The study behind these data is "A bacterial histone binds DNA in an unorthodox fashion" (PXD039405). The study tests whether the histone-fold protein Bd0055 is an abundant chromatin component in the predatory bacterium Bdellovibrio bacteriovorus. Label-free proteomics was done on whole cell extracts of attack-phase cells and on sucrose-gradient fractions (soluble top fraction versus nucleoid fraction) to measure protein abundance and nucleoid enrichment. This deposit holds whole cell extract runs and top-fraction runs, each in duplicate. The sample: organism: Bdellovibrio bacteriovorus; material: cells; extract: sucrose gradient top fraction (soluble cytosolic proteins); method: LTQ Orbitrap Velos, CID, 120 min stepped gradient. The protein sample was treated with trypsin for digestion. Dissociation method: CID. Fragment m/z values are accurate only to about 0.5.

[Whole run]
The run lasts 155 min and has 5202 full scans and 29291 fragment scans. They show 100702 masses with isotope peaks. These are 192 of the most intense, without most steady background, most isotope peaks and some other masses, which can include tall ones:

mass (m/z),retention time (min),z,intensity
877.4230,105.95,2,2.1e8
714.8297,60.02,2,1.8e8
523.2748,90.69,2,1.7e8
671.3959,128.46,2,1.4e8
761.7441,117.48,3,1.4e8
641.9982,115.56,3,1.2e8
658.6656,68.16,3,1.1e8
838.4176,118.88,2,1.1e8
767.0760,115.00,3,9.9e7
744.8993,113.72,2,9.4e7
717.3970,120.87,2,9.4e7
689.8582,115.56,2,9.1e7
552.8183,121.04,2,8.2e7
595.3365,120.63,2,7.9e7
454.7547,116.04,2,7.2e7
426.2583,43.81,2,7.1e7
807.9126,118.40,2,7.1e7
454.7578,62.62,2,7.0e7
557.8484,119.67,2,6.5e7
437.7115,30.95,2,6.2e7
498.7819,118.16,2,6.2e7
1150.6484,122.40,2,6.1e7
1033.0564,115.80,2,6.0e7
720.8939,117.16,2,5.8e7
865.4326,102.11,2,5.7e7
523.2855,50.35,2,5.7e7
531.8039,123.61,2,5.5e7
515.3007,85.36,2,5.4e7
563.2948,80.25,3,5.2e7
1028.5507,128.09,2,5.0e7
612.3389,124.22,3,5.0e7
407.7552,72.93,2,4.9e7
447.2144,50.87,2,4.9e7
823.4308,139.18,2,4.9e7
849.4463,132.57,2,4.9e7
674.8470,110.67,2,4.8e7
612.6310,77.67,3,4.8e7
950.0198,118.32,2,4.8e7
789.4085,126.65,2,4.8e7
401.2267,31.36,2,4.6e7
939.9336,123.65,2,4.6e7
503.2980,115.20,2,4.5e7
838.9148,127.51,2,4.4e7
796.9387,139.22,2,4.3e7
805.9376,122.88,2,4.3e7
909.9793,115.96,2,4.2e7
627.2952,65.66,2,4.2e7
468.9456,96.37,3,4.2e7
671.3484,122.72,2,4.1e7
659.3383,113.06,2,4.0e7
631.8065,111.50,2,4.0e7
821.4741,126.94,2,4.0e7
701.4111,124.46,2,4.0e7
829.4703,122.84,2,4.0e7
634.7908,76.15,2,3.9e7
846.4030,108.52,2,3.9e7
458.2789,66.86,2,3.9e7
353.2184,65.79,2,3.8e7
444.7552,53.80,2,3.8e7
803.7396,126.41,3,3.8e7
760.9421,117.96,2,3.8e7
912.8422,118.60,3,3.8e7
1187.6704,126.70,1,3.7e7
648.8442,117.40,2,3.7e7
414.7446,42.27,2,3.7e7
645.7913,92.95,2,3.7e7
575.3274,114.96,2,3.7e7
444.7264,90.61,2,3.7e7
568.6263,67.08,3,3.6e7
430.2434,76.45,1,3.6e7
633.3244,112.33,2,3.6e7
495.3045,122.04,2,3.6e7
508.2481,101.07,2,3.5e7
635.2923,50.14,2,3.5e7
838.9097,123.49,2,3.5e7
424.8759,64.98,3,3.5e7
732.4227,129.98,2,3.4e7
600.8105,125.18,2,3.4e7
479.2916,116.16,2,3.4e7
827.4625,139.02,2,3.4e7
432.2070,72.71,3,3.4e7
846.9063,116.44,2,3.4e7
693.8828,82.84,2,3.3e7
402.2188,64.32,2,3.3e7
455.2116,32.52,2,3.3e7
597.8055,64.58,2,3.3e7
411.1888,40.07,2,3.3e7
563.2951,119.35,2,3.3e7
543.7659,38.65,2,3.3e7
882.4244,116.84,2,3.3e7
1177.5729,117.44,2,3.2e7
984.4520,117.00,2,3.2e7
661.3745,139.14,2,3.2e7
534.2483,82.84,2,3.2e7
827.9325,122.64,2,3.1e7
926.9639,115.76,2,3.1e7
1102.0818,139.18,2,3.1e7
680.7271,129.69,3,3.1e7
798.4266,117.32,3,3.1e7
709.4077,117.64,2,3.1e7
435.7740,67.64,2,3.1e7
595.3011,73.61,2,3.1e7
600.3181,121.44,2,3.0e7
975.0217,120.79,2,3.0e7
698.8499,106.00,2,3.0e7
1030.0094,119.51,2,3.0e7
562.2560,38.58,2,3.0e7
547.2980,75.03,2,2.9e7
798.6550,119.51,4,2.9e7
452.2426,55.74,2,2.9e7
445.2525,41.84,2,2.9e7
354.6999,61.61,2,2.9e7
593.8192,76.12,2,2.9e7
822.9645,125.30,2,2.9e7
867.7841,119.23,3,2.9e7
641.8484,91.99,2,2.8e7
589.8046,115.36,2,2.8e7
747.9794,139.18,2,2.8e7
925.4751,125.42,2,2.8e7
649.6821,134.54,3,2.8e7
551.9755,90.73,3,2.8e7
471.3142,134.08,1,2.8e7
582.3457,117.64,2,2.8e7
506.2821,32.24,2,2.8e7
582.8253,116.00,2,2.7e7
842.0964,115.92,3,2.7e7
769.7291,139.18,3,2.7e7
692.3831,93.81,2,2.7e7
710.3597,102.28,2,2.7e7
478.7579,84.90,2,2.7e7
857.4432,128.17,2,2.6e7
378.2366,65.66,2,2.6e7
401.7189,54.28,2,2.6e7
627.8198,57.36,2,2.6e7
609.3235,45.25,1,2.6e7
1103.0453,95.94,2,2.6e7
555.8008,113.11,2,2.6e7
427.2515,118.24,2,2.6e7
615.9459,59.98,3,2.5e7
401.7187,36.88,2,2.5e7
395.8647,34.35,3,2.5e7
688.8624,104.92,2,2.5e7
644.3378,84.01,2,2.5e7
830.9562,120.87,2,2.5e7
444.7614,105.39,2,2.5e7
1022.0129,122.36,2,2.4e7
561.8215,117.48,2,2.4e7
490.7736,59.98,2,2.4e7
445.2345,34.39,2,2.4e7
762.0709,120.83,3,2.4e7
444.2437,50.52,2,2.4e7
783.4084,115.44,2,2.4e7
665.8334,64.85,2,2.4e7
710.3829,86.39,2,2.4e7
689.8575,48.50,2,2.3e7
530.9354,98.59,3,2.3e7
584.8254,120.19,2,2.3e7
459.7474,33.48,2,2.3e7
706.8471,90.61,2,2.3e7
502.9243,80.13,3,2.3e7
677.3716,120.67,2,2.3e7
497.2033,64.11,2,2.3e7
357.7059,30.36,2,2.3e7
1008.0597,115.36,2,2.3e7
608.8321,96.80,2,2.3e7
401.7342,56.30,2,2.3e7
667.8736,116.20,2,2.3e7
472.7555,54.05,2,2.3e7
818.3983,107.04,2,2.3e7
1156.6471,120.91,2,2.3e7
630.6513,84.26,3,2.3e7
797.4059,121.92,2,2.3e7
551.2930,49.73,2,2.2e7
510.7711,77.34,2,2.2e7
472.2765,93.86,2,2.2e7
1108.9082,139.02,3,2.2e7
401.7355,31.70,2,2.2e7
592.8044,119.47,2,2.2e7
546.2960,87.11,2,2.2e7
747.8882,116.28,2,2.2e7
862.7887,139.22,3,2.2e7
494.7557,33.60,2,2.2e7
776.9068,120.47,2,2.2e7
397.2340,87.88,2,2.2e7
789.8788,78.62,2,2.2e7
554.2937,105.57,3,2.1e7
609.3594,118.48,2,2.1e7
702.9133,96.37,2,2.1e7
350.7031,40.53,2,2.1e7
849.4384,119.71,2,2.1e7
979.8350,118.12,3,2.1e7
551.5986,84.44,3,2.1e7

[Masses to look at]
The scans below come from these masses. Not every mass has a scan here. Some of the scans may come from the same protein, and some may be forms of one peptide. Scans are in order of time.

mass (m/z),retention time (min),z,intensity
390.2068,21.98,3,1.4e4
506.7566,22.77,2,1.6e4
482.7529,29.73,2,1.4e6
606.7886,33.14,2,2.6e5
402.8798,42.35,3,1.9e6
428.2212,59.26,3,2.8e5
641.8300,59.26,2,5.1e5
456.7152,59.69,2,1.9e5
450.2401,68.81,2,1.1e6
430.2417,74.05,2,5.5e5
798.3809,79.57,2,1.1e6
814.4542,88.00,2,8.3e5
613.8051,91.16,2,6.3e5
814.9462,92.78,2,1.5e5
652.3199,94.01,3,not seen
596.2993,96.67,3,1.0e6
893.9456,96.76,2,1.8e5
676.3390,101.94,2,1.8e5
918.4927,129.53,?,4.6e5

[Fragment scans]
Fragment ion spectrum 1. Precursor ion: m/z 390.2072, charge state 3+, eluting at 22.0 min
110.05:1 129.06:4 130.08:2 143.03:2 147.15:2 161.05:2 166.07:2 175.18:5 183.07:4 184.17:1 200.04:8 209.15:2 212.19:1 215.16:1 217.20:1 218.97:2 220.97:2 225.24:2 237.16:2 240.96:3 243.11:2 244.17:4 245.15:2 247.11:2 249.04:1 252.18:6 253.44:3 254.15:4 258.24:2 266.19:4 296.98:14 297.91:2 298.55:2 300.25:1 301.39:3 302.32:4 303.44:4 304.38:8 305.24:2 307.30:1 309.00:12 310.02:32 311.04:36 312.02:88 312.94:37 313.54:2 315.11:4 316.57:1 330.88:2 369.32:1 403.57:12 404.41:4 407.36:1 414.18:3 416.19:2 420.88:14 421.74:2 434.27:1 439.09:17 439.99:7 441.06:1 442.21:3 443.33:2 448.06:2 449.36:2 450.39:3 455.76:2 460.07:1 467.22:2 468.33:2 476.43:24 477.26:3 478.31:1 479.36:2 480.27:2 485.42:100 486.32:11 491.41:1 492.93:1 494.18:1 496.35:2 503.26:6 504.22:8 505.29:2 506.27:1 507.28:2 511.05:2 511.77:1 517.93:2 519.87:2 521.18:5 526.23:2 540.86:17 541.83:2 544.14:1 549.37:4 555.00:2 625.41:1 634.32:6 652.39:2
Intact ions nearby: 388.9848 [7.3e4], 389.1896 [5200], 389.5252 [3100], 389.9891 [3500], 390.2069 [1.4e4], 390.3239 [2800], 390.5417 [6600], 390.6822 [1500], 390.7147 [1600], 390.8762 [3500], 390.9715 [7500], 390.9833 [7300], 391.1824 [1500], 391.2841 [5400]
Likeliest peptide: AQELSHEAKR
Confidence in the match: likely, 75%
Alternative assignments: another sequence or form [unlikely, 25%]
From: Signal recognition particle receptor FtsY (ftsY, Q6MNR5), if the peptide is right
Peak annotations: 485.42 = y8(2+), 311.04 = b3-18, 476.43 = y8-18(2+), 420.88 = y7(2+), 200.04 = b2, 503.26 = y4, 175.18 = y1, 549.37 = y9(2+), 442.21 = b4

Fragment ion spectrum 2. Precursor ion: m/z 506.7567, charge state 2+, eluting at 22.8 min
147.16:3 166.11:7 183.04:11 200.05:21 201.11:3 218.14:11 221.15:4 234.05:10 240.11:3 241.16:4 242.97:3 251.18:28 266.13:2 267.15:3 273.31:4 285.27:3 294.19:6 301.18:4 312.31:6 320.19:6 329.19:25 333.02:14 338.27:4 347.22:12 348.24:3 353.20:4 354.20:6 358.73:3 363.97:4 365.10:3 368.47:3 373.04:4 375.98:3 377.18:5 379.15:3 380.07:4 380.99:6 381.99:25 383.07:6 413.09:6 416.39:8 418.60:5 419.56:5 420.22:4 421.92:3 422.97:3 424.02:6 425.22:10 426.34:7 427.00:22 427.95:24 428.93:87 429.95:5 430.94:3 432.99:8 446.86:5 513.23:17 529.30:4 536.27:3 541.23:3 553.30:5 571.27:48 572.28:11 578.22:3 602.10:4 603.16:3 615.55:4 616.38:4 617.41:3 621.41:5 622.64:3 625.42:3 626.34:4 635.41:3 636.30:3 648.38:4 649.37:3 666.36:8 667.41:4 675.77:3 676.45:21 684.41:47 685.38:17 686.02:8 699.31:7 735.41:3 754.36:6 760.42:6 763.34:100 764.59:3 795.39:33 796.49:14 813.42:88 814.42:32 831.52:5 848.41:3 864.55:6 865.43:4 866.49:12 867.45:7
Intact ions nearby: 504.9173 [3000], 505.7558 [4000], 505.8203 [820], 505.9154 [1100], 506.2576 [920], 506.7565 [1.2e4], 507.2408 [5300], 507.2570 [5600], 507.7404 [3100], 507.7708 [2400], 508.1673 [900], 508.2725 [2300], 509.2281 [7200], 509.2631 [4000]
Likeliest peptide: AQELSHEAK
Confidence in the match: confident, 99%
Alternative assignments: none close
From: Signal recognition particle receptor FtsY (ftsY, Q6MNR5)
Peak annotations: 813.42 = y7, 571.27 = y5, 684.41 = y6, 795.39 = b7, 814.42 = y7 M+1, 329.19 = b3, 200.05 = b2, 685.38 = y6 M+1, 796.49 = b7 M+1, 866.49 = b8, 347.22 = y3, 572.28 = y5 M+1, 183.04 = b2-17, 218.14 = y2, 425.22 = b4-17, 666.36 = b6, 867.45 = b8 M+1, 553.30 = y5-18, 648.38 = b6-18, 301.18 = a3, 529.30 = b5, 147.16 = y1, 848.41 = b8-18

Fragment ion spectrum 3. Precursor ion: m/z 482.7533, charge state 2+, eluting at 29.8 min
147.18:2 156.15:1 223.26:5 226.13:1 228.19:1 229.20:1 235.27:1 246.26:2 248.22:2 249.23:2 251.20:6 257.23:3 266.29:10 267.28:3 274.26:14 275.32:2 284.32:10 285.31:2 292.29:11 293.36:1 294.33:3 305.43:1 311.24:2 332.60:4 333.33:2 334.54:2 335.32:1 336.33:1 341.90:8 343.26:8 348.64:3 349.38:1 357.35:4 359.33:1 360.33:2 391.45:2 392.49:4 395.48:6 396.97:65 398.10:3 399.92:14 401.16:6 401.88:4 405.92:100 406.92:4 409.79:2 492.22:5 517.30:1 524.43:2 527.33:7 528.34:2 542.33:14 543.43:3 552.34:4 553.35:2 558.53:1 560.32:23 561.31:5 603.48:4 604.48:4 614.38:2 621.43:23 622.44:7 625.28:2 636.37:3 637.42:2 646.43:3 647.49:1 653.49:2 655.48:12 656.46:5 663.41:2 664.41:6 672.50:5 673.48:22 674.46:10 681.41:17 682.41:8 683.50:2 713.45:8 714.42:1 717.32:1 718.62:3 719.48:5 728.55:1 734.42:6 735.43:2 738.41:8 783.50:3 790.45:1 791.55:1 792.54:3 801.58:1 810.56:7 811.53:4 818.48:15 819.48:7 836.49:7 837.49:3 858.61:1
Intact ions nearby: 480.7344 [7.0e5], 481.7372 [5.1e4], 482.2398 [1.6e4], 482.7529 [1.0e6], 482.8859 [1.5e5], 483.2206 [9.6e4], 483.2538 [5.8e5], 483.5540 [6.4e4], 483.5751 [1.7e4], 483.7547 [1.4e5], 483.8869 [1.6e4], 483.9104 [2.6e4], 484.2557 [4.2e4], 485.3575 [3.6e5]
Likeliest peptide: GPHIFEHK
Confidence in the match: confident, 99%
Alternative assignments: none close
From: phosphatidylserine decarboxylase (psd, Q6MLZ2)
Peak annotations: 405.92 = y6(2+), 396.97 = y6-18(2+), 560.32 = y4, 673.48 = y5, 681.41 = b6, 818.48 = b7, 274.26 = b3-18, 542.33 = y4-18, 655.48 = y5-18, 292.29 = b3, 266.29 = y2-18, 284.32 = y2, 674.46 = y5 M+1, 682.41 = b6 M+1, 819.48 = b7 M+1, 810.56 = y6, 561.31 = y4 M+1, 811.53 = y6 M+1, 552.34 = b5, 792.54 = y6-18, 524.43 = a5, 663.41 = b6-18, 147.18 = y1, 553.35 = b5 M+1

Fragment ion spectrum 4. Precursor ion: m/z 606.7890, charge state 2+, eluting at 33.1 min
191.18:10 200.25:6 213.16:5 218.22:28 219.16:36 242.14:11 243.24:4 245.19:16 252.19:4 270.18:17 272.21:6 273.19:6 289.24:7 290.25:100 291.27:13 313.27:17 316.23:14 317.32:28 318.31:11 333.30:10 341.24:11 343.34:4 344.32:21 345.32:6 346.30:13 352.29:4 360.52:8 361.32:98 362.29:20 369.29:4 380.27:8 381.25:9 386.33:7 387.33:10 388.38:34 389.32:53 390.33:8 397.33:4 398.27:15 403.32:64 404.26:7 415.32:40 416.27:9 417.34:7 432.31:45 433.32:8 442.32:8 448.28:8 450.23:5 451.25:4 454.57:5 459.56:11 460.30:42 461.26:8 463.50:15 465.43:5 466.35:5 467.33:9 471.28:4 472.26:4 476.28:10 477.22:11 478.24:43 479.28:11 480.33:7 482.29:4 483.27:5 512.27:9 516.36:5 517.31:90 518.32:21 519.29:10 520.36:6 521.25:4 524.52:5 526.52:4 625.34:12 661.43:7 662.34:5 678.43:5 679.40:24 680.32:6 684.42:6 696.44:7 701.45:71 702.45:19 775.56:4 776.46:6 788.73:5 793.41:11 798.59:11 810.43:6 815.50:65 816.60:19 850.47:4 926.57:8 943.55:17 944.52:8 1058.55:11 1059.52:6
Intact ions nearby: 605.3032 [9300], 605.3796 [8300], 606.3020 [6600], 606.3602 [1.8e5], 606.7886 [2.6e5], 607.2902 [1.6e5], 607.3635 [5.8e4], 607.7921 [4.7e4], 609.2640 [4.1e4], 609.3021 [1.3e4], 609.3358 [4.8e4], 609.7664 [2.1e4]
Likeliest peptide: GPDQNLANGGNR
Confidence in the match: confident, 99%
Alternative assignments: none close
From: Uncharacterized protein (Bd1240, Q6MNK8)
Peak annotations: 517.31 = y5, 701.45 = y7, 815.50 = y8, 403.32 = y4, 679.40 = b7-17, 518.32 = y5 M+1, 816.60 = y8 M+1, 702.45 = y7 M+1, 270.18 = b3, 943.55 = y9, 398.27 = b4, 346.30 = y3, 625.34 = b6, 793.41 = b8-17, 242.14 = a3, 1058.55 = y10, 381.25 = b4-17, 512.27 = b5, 944.52 = y9 M+1, 380.27 = b4-18, 926.57 = y9-17, 696.44 = b7, 404.26 = y4 M+1, 289.24 = y2, 386.33 = y4-17, 684.42 = y7-17, 272.21 = y2-17, 680.32 = b7-17 M+1, 810.43 = b8, 1059.52 = y10 M+1, 678.43 = b7-18, 472.26 = y9(2+), 850.47 = b9-17, 252.19 = b3-18

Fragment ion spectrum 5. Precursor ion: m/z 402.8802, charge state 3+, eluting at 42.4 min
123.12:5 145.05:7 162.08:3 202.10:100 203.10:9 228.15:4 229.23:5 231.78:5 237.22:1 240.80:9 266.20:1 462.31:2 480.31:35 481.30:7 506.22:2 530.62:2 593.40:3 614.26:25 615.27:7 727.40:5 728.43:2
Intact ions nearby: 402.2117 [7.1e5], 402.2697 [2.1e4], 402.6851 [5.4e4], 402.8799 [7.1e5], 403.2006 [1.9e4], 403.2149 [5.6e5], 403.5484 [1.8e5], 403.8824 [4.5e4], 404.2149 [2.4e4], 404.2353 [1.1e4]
Likeliest peptide: HYSPEIPVHK
Confidence in the match: probable, 90%
Alternative assignments: none close
From: phosphatidylserine decarboxylase (psd, Q6MLZ2)
Peak annotations: 480.31 = y4, 614.26 = b5, 240.80 = y4(2+), 481.30 = y4 M+1, 615.27 = b5 M+1, 727.40 = b6, 593.40 = y5, 728.43 = b6 M+1, 266.20 = y2-18

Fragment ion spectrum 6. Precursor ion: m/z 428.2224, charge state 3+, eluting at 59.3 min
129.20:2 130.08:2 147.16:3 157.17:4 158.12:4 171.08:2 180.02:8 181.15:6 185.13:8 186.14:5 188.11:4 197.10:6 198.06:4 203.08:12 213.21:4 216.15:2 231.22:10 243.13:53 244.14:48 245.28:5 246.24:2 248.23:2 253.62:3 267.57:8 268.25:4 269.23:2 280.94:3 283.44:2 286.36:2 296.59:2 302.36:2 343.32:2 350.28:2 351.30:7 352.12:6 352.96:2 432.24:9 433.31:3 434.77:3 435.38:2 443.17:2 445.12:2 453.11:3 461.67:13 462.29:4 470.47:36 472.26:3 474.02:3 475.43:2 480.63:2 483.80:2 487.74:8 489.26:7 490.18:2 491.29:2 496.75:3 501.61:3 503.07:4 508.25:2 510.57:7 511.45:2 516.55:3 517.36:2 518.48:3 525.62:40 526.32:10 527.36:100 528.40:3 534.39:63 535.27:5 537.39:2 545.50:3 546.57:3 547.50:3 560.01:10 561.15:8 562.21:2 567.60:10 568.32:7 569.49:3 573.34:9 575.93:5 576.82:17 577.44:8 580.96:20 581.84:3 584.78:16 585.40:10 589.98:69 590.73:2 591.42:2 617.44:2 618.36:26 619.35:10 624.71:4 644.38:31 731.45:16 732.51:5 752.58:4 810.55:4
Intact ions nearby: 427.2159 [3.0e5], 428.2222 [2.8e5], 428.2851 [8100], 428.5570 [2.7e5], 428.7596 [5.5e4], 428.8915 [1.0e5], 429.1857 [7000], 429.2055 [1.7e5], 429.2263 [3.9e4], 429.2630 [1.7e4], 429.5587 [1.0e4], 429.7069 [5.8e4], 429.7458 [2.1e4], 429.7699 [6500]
Likeliest peptide: NTQAHLGEWVK
Confidence in the match: confident, 99%
Alternative assignments: none close
From: D-3-phosphoglycerate dehydrogenase (serA, Q6MJ91)
Peak annotations: 534.39 = y9(2+), 470.47 = y8(2+), 618.36 = y5, 584.78 = y10(2+), 731.45 = y6, 560.01 = b10-18(2+), 619.35 = y5 M+1, 432.24 = y3, 732.51 = y6 M+1, 433.31 = y3 M+1, 147.16 = y1, 216.15 = b2

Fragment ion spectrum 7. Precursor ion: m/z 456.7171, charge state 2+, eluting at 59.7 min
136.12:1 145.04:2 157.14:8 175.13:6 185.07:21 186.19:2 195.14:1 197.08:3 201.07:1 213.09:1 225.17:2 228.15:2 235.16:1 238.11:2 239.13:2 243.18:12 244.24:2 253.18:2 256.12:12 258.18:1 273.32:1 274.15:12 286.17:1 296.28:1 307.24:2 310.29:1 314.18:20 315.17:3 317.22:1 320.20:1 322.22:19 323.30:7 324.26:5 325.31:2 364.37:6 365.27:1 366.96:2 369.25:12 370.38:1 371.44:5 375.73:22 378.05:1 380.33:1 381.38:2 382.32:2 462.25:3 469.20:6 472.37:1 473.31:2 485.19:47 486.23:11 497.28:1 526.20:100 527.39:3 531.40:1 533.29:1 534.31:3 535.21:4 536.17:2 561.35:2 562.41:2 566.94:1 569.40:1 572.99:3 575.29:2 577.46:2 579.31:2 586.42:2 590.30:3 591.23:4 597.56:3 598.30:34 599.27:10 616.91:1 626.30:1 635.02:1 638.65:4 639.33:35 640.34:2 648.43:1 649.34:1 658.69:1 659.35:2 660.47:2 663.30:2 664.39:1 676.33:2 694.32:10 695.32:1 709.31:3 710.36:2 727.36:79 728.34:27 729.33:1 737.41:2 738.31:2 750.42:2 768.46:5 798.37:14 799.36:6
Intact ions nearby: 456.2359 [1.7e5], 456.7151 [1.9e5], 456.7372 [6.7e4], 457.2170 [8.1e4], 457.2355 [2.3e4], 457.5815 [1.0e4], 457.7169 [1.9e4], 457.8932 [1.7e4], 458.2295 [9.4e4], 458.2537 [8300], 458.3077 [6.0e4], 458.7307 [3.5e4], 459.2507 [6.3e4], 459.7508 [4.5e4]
Likeliest peptide: GSELGM(ox)FR
Confidence in the match: confident, 99%
Alternative assignments: none close
From: phosphatidylserine decarboxylase (psd, Q6MLZ2)
Peak annotations: 526.20 = y4, 639.33 = y5, 375.73 = y6-18(2+), 322.22 = y2, 369.25 = b4-18, 256.12 = b3-18, 274.15 = b3, 157.14 = y1-18, 175.13 = y1, 469.20 = y3, 768.46 = y6, 591.23 = b6, 527.39 = y4 M+1, 145.04 = b2, 738.31 = b7, 640.34 = y5 M+1, 370.38 = b4-18 M+1

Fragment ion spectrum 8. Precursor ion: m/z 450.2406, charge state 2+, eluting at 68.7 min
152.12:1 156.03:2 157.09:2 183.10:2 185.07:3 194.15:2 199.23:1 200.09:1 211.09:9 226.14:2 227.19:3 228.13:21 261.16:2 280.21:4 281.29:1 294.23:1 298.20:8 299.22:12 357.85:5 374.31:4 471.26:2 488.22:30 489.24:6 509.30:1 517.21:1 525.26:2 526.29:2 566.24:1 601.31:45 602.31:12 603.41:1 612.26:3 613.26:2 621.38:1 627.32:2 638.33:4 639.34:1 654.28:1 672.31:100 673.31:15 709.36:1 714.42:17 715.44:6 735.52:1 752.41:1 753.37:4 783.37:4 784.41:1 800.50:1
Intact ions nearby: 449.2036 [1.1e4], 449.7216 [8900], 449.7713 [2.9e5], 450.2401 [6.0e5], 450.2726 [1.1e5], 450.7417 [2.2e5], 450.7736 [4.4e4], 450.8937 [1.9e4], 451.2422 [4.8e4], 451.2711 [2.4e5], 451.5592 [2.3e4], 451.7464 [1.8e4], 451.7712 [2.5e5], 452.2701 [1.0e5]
Likeliest peptide: VQAINFAH
Confidence in the match: confident, 99%
Alternative assignments: none close
From: Uncharacterized protein (Bd1240, Q6MNK8)
Peak annotations: 672.31 = y6, 601.31 = y5, 488.22 = y4, 228.13 = b2, 602.31 = y5 M+1, 299.22 = b3, 211.09 = b2-17, 489.24 = y4 M+1, 783.37 = y7-17, 374.31 = y3, 227.19 = y2, 156.03 = y1, 784.41 = y7-17 M+1

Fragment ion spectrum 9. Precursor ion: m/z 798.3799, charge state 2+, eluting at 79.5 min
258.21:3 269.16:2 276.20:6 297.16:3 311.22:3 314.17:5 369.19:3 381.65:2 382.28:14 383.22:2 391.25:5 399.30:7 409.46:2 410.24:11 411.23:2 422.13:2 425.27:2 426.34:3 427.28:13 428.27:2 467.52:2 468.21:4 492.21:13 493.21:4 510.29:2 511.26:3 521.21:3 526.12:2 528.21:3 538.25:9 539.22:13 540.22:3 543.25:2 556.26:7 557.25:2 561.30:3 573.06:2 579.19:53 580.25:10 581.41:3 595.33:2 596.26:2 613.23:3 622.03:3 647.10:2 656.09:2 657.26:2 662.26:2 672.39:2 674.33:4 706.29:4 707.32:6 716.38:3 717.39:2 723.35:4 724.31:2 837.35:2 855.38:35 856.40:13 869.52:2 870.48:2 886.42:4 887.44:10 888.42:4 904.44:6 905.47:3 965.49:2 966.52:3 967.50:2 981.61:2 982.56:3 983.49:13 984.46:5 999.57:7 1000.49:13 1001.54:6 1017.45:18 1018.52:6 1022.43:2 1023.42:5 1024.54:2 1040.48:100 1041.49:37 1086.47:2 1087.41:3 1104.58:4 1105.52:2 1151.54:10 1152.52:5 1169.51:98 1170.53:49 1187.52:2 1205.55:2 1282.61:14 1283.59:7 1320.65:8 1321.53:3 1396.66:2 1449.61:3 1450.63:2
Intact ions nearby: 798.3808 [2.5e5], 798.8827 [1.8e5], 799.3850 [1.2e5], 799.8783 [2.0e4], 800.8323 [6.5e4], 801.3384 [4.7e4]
Likeliest peptide: AGANIEGQYLSTDEK
Confidence in the match: confident, 99%
Alternative assignments: none close
From: D-3-phosphoglycerate dehydrogenase (serA, Q6MJ91)
Peak annotations: 1040.48 = y9, 1169.51 = y10, 579.19 = y5, 1170.53 = y10 M+1, 1041.49 = y9 M+1, 855.38 = y7, 1017.45 = b10, 1282.61 = y11, 539.22 = b6-17, 427.28 = b5, 492.21 = y4, 856.40 = y7 M+1, 1000.49 = b10-17, 983.49 = y8, 410.24 = b5-17, 580.25 = y5 M+1, 1151.54 = y10-18, 887.44 = b9-17, 538.25 = b6-18, 1320.65 = b13, 556.26 = b6, 999.57 = b10-18, 399.30 = a5, 1283.59 = y11 M+1, 1018.52 = b10 M+1, 904.44 = b9, 276.20 = y2, 1001.54 = b10-17 M+1, 391.25 = y3, 1023.42 = y9-17, 314.17 = b4, 984.46 = y8 M+1, 888.42 = b9-17 M+1, 493.21 = y4 M+1, 674.33 = y6-18, 886.42 = b9-18, 723.35 = b8-18, 1104.58 = b11, 966.52 = y8-17, 561.30 = y5-18, 1321.53 = b13 M+1, 1449.61 = b14, 258.21 = y2-18, 540.22 = b6-17 M+1, 1087.41 = b11-17, 905.47 = b9 M+1, 613.23 = b7, 297.16 = b4-17, 528.21 = a6, 411.23 = b5-17 M+1, 1022.43 = y9-18, 596.26 = b7-17, 1105.52 = b11 M+1, 595.33 = b7-18, 1086.47 = b11-18, 837.35 = y7-18, 557.25 = b6 M+1, 965.49 = y8-18, 1024.54 = y9-17 M+1, 1205.55 = b12, 428.27 = b5 M+1, 967.50 = y8-17 M+1, 1187.52 = b12-18

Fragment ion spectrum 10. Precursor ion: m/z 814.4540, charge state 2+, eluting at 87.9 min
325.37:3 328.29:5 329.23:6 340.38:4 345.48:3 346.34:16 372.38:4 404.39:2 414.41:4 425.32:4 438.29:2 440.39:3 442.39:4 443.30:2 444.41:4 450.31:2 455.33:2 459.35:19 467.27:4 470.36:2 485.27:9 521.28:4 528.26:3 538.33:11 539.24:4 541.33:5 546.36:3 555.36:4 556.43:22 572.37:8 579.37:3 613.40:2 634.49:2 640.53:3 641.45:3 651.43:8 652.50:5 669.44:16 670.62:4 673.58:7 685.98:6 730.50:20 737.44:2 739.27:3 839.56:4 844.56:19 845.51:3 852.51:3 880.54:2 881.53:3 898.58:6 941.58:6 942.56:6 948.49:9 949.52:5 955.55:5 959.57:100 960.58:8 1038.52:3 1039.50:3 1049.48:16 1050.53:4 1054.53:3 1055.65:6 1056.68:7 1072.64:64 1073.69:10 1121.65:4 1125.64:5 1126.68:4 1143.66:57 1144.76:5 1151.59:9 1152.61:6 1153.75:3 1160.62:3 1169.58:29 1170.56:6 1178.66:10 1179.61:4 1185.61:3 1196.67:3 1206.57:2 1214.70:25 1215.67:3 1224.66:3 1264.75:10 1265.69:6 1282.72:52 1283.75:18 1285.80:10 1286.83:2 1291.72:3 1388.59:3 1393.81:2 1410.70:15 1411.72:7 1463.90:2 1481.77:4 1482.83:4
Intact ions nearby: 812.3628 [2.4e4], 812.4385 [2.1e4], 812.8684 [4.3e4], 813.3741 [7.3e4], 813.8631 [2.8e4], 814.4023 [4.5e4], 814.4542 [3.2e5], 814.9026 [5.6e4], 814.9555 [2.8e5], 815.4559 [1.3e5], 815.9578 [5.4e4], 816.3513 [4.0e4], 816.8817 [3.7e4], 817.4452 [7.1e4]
Likeliest peptide: ITQAAAIDNGTLIQAK
Confidence in the match: confident, 99%
Alternative assignments: none close
From: phosphatidylserine decarboxylase (psd, Q6MLZ2)
Peak annotations: 959.57 = y9, 1072.64 = y10, 1143.66 = y11, 1282.72 = b13, 1169.58 = b12, 1214.70 = y12, 556.43 = b6, 730.50 = y7, 844.56 = y8, 459.35 = y4, 1283.75 = b13 M+1, 669.44 = b7, 346.34 = y3, 1410.70 = b14, 538.33 = b6-18, 1285.80 = y13, 1073.69 = y10 M+1, 1264.75 = b13-18, 1151.59 = b12-18, 485.27 = b5, 572.37 = y5, 651.43 = b7-18, 960.58 = y9 M+1, 1056.68 = b11, 1411.72 = b14 M+1, 673.58 = y6, 1170.56 = b12 M+1, 941.58 = y9-18, 329.23 = y3-17, 898.58 = b9, 1055.65 = y10-17, 1144.76 = y11 M+1, 328.29 = y3-18, 955.55 = b10, 1125.64 = y11-18, 555.36 = y5-17, 670.62 = b7 M+1, 1482.83 = b15 M+1, 442.39 = y4-17, 1481.77 = b15, 467.27 = b5-18, 845.51 = y8 M+1, 1196.67 = y12-18, 1215.67 = y12 M+1, 881.53 = b9-17, 1038.52 = b11-18, 1393.81 = b14-17, 880.54 = b9-18, 1286.83 = y13 M+1, 1463.90 = b15-18

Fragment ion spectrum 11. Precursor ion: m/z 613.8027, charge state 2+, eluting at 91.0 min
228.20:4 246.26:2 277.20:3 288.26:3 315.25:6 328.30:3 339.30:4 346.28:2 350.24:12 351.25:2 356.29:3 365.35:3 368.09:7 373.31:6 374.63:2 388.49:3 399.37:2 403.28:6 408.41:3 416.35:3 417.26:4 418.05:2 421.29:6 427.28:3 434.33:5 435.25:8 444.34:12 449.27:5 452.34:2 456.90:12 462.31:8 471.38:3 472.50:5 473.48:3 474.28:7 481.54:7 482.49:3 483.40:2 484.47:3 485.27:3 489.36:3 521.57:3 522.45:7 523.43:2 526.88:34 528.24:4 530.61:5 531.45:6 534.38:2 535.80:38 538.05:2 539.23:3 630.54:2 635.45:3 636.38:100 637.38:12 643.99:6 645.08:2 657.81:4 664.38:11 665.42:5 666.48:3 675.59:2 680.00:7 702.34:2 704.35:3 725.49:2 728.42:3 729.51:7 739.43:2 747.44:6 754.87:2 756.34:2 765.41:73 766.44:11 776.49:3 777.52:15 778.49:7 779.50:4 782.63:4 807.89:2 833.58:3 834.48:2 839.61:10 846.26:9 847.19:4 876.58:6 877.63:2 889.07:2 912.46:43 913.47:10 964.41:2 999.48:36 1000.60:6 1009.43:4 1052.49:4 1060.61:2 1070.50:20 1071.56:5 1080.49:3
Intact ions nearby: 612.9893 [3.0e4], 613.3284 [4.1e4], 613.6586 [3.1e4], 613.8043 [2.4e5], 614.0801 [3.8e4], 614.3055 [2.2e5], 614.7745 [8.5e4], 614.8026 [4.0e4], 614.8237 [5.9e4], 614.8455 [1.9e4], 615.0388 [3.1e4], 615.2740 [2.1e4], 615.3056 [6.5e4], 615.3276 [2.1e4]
Likeliest peptide: GVASFEPSSFAK
Confidence in the match: probable, 90%
Alternative assignments: none close
From: Uncharacterized protein (Bd1240, Q6MNK8)
Peak annotations: 636.38 = y6, 765.41 = y7, 912.46 = y8, 535.80 = y10(2+), 999.48 = y9, 526.88 = y10-18(2+), 1070.50 = y10, 444.34 = b5-18, 637.38 = y6 M+1, 456.90 = y8(2+), 766.44 = y7 M+1, 913.47 = y8 M+1, 435.25 = y4-17, 462.31 = b5, 1000.60 = y9 M+1, 315.25 = b4, 1071.56 = y10 M+1, 1009.43 = b10, 228.20 = b3, 1080.49 = b11, 539.23 = y5, 452.34 = y4

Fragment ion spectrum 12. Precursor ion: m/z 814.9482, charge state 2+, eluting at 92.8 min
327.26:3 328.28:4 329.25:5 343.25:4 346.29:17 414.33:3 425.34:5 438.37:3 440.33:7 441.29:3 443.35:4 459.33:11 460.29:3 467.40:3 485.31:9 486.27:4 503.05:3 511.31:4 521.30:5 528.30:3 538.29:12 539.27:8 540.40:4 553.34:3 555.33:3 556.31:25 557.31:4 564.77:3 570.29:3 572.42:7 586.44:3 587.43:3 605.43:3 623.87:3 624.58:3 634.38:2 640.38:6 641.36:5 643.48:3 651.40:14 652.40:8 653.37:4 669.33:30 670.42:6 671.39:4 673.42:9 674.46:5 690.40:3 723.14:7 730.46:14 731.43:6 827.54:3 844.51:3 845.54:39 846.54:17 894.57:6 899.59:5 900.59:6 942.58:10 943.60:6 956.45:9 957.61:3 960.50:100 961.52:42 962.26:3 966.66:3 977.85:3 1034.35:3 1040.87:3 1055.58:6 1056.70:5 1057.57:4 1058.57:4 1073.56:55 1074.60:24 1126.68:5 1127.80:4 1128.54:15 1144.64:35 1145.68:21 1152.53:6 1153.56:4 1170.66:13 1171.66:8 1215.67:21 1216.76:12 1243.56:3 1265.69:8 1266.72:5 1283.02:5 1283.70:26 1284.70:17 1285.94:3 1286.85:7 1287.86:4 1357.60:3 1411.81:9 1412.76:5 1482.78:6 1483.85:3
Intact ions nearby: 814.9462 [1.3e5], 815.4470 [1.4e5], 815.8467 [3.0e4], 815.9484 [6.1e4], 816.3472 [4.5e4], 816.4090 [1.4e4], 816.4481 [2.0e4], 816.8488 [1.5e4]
Against scan 10, the neutral mass is about 0.99 Da heavier. Shared peaks include that scan's b5, b6, b7, y3, y4, y5, y6 and y7.
Likeliest peptide: ITQAAAIDN(deam)GTLIQAK
Confidence in the match: confident, 98%
Alternative assignments: none close
From: phosphatidylserine decarboxylase (psd, Q6MLZ2)
Peak annotations: 960.50 = y9, 1073.56 = y10, 961.52 = y9 M+1, 845.54 = y8, 1144.64 = y11, 669.33 = b7, 1283.70 = b13, 556.31 = b6, 1074.60 = y10 M+1, 1215.67 = y12, 1145.68 = y11 M+1, 346.29 = y3, 846.54 = y8 M+1, 1284.70 = b13 M+1, 730.46 = y7, 651.40 = b7-18, 1170.66 = b12, 538.29 = b6-18, 1216.76 = y12 M+1, 459.33 = y4, 942.58 = y9-18, 485.31 = b5, 1411.81 = b14, 956.45 = b10, 673.42 = y6, 1171.66 = b12 M+1, 1265.69 = b13-18, 572.42 = y5, 670.42 = b7 M+1, 1482.78 = b15, 943.60 = y9-18 M+1, 1152.53 = b12-18, 1055.58 = y10-18, 731.43 = y7 M+1, 1126.68 = y11-18, 899.59 = b9, 1412.76 = b14 M+1, 329.25 = y3-17, 557.31 = b6 M+1, 328.28 = y3-18, 1127.80 = y11-18 M+1, 343.25 = b3, 486.27 = b5 M+1, 1057.57 = b11, 414.33 = b4, 555.33 = y5-17, 957.61 = b10 M+1, 1483.85 = b15 M+1, 460.29 = y4 M+1, 827.54 = y8-18

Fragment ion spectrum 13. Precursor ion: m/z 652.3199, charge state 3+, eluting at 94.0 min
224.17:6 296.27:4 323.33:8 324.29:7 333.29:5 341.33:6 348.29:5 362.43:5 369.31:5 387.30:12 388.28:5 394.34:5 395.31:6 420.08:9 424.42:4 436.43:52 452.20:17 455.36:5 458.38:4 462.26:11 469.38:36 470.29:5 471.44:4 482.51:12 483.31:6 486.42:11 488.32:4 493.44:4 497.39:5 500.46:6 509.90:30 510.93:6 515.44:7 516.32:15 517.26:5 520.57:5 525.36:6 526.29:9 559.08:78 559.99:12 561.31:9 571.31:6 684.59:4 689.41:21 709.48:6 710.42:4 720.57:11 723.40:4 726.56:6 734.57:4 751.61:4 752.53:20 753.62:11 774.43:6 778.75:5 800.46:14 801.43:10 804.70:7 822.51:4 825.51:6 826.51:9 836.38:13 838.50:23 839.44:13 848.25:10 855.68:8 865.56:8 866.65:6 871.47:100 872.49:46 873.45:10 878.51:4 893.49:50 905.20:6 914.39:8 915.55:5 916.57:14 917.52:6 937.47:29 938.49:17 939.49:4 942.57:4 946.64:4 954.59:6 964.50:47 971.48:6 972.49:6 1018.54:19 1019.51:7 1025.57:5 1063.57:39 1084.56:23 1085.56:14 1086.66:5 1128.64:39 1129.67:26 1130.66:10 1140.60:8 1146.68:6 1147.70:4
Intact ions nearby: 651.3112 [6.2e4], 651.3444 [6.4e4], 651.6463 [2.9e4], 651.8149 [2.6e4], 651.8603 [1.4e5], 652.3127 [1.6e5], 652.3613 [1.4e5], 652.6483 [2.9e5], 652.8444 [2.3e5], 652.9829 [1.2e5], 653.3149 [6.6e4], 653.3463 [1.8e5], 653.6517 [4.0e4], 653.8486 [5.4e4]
Likeliest peptide: HLAGC(cam)AIDVFPEEPASNK
Confidence in the match: likely, 80%
Alternative assignments: HIAGC(cam)AIDVFPEEPASNK [unlikely, 10%]
The sequence fits with Ile and with Leu.
From: D-3-phosphoglycerate dehydrogenase (serA, Q6MJ91)
Peak annotations, assuming the first: 871.47 = y8, 559.08 = y10(2+), 436.43 = y8(2+), 872.49 = y8 M+1, 469.38 = b9(2+), 509.90 = y9(2+), 937.47 = b9, 838.50 = b8, 1084.56 = b10, 1018.54 = y9, 938.49 = b9 M+1, 516.32 = y5, 1085.56 = b10 M+1, 839.44 = b8 M+1, 720.57 = b13(2+), 848.25 = b16(2+), 420.08 = b8(2+), 1019.51 = y9 M+1, 774.43 = y7, 348.29 = y3, 517.26 = y5 M+1, 723.40 = b7

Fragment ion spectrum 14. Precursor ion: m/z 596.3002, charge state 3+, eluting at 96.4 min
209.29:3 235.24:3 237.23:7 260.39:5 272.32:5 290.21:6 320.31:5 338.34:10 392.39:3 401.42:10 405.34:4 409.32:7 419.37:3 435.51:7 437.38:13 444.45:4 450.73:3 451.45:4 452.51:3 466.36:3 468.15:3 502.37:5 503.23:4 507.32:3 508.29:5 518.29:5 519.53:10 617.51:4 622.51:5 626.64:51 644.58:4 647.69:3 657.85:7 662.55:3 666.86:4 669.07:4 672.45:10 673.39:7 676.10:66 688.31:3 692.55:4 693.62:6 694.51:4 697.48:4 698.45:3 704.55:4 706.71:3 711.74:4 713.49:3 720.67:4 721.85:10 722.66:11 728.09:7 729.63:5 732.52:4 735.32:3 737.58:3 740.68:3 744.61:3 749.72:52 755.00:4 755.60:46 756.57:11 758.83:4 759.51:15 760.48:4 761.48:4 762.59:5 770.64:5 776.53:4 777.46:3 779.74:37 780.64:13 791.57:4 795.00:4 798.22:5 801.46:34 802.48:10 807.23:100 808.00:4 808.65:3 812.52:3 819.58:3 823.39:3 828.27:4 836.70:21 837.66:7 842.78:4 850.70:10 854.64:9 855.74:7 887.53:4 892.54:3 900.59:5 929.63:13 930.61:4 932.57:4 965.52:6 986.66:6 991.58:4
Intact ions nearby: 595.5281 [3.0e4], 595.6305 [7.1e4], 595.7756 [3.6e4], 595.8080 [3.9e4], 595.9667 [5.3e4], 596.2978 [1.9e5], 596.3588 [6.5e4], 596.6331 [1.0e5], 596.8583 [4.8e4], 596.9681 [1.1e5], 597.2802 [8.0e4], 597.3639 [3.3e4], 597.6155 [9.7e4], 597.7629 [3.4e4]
Likeliest peptide: SSDFVTLHVPETPETK
Confidence in the match: confident, 99%
Alternative assignments: none close
From: D-3-phosphoglycerate dehydrogenase (serA, Q6MJ91)
Peak annotations: 807.23 = y14(2+), 676.10 = y12(2+), 749.72 = y13(2+), 626.64 = y11(2+), 801.46 = y7, 437.38 = b4, 401.42 = y7(2+), 850.70 = y15(2+), 519.53 = y9(2+), 802.48 = y7 M+1, 290.21 = b3, 900.59 = y8, 887.53 = b8

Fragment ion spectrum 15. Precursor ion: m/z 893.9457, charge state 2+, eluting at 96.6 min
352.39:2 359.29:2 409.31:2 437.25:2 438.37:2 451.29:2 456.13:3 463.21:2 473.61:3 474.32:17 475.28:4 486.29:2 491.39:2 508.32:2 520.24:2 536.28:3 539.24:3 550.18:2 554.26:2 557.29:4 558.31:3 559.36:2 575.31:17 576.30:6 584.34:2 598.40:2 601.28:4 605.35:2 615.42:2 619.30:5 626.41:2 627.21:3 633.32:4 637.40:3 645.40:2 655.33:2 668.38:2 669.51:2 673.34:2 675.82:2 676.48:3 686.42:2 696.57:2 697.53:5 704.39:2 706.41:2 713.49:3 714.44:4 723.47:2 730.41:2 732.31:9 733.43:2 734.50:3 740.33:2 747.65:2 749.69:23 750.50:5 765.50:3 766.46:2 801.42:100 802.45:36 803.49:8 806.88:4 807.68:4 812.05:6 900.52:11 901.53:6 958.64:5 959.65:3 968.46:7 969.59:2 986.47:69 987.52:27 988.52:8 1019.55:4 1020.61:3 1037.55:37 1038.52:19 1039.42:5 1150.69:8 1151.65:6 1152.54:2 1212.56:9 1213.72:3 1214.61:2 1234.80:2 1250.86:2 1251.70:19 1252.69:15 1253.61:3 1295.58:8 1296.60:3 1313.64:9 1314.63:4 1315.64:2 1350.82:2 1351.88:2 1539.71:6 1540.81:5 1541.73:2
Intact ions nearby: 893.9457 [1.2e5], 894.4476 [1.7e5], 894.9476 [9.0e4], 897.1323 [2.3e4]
Same neutral mass as scan 14, in a different charge state and at about the same time. Recurring here: scan 14's b4, y7, y8, y11(2+) and y13(2+).
Likeliest peptide: SSDFVTLHVPETPETK
Confidence in the match: confident, 99%
Alternative assignments: none close
From: D-3-phosphoglycerate dehydrogenase (serA, Q6MJ91)
Peak annotations: 801.42 = y7, 986.47 = b9, 1037.55 = y9, 802.45 = y7 M+1, 987.52 = b9 M+1, 749.69 = y13(2+), 1038.52 = y9 M+1, 1251.70 = y11, 474.32 = y4, 575.31 = y5, 1252.69 = y11 M+1, 900.52 = y8, 1212.56 = b11, 732.31 = b7-18, 1313.64 = b12, 1150.69 = y10, 1295.58 = b12-18, 968.46 = b9-18, 1151.65 = y10 M+1, 901.53 = y8 M+1, 1539.71 = b14, 576.30 = y5 M+1, 1540.81 = b14 M+1, 619.30 = b6-18, 1314.63 = b12 M+1, 475.28 = y4 M+1, 557.29 = y5-18, 1019.55 = y9-18, 1213.72 = b11 M+1, 1296.60 = b12-18 M+1, 637.40 = b6, 536.28 = b5, 626.41 = y11(2+), 359.29 = y3-18, 437.25 = b4, 969.59 = b9-18 M+1, 704.39 = y6, 733.43 = b7-18 M+1

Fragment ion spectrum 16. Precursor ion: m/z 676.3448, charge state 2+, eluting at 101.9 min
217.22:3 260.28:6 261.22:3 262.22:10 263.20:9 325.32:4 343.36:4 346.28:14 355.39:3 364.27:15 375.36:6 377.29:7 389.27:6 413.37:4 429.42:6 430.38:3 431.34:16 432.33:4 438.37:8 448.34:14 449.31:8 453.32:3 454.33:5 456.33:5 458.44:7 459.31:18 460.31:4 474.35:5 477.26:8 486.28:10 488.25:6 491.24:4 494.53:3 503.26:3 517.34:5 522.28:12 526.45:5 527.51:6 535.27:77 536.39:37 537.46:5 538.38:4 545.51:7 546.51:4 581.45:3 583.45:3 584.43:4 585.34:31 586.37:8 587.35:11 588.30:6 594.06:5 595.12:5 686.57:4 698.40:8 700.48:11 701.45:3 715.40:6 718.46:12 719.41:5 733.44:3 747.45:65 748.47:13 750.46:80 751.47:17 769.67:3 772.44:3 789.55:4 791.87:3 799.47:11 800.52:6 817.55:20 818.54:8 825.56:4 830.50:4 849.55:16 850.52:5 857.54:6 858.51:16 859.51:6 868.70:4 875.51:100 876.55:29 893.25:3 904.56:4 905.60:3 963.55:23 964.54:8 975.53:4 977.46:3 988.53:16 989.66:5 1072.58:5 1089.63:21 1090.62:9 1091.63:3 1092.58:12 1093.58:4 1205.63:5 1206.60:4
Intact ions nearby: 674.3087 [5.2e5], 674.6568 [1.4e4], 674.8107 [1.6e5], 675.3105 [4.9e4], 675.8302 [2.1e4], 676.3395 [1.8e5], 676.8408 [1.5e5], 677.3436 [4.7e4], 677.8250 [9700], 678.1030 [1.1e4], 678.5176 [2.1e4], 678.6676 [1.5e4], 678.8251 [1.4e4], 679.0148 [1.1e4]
Likeliest peptide: FDTIQIVSADDK
Confidence in the match: probable, 90%
Alternative assignments: none close
From: Protein-P-II uridylyltransferase (glnD, Q6MLQ2)
Peak annotations: 875.51 = y8, 535.27 = y5, 747.45 = y7, 876.55 = y8 M+1, 1089.63 = y10, 817.55 = b7, 459.31 = b4-18, 858.51 = y8-17, 988.53 = y9, 364.27 = b3, 346.28 = b3-18, 448.34 = y4, 748.47 = y7 M+1, 718.46 = b6, 587.35 = b5-18, 700.48 = b6-18, 799.47 = b7-18, 262.22 = y2, 1090.62 = b10, 263.20 = b2, 477.26 = b4, 818.54 = b7 M+1, 377.29 = y3, 859.51 = y8-17 M+1, 857.54 = y8-18, 989.66 = y9 M+1, 1205.63 = b11, 517.34 = y5-18, 719.41 = b6 M+1, 904.56 = b8, 975.53 = b9, 789.55 = a7, 1206.60 = b11 M+1, 1091.63 = b10 M+1

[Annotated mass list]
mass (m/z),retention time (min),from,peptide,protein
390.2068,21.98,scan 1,AQELSHEAKR (uncertain),"ftsY, if the peptide is right"
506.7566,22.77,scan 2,AQELSHEAK,ftsY
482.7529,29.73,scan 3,GPHIFEHK,psd
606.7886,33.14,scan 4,GPDQNLANGGNR,Uncharacterized protein (Q6MNK8)
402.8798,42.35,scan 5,HYSPEIPVHK,psd
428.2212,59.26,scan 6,NTQAHLGEWVK,serA
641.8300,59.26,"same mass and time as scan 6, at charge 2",NTQAHLGEWVK,serA
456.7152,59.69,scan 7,GSELGM(ox)FR,psd
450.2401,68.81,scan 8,VQAINFAH,Uncharacterized protein (Q6MNK8)
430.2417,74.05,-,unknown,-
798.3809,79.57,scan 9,AGANIEGQYLSTDEK,serA
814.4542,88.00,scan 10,ITQAAAIDNGTLIQAK,psd
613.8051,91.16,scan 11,GVASFEPSSFAK,Uncharacterized protein (Q6MNK8)
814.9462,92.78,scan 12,ITQAAAIDN(deam)GTLIQAK,psd
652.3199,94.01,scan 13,HLAGC(cam)AIDVFPEEPASNK (I or L uncertain),serA
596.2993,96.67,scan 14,SSDFVTLHVPETPETK,serA
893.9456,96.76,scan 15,SSDFVTLHVPETPETK,serA
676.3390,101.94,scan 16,FDTIQIVSADDK,glnD
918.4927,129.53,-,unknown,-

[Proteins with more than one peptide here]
- Scans 3, 5, 7, 10 and 12: 4 peptides of phosphatidylserine decarboxylase (psd, Q6MLZ2). These scans cover residues 98-113 and 227-252 of its 289 residues.
- Scans 4, 8 and 11: 3 peptides of Uncharacterized protein (Bd1240, Q6MNK8). These scans cover residues 51-74 and 198-205 of its 205 residues.
- Scans 6, 9, 13, 14 and 15: 4 peptides of D-3-phosphoglycerate dehydrogenase (serA, Q6MJ91). These scans cover residues 123-133, 195-210, 249-266 and 354-368 of its 401 residues.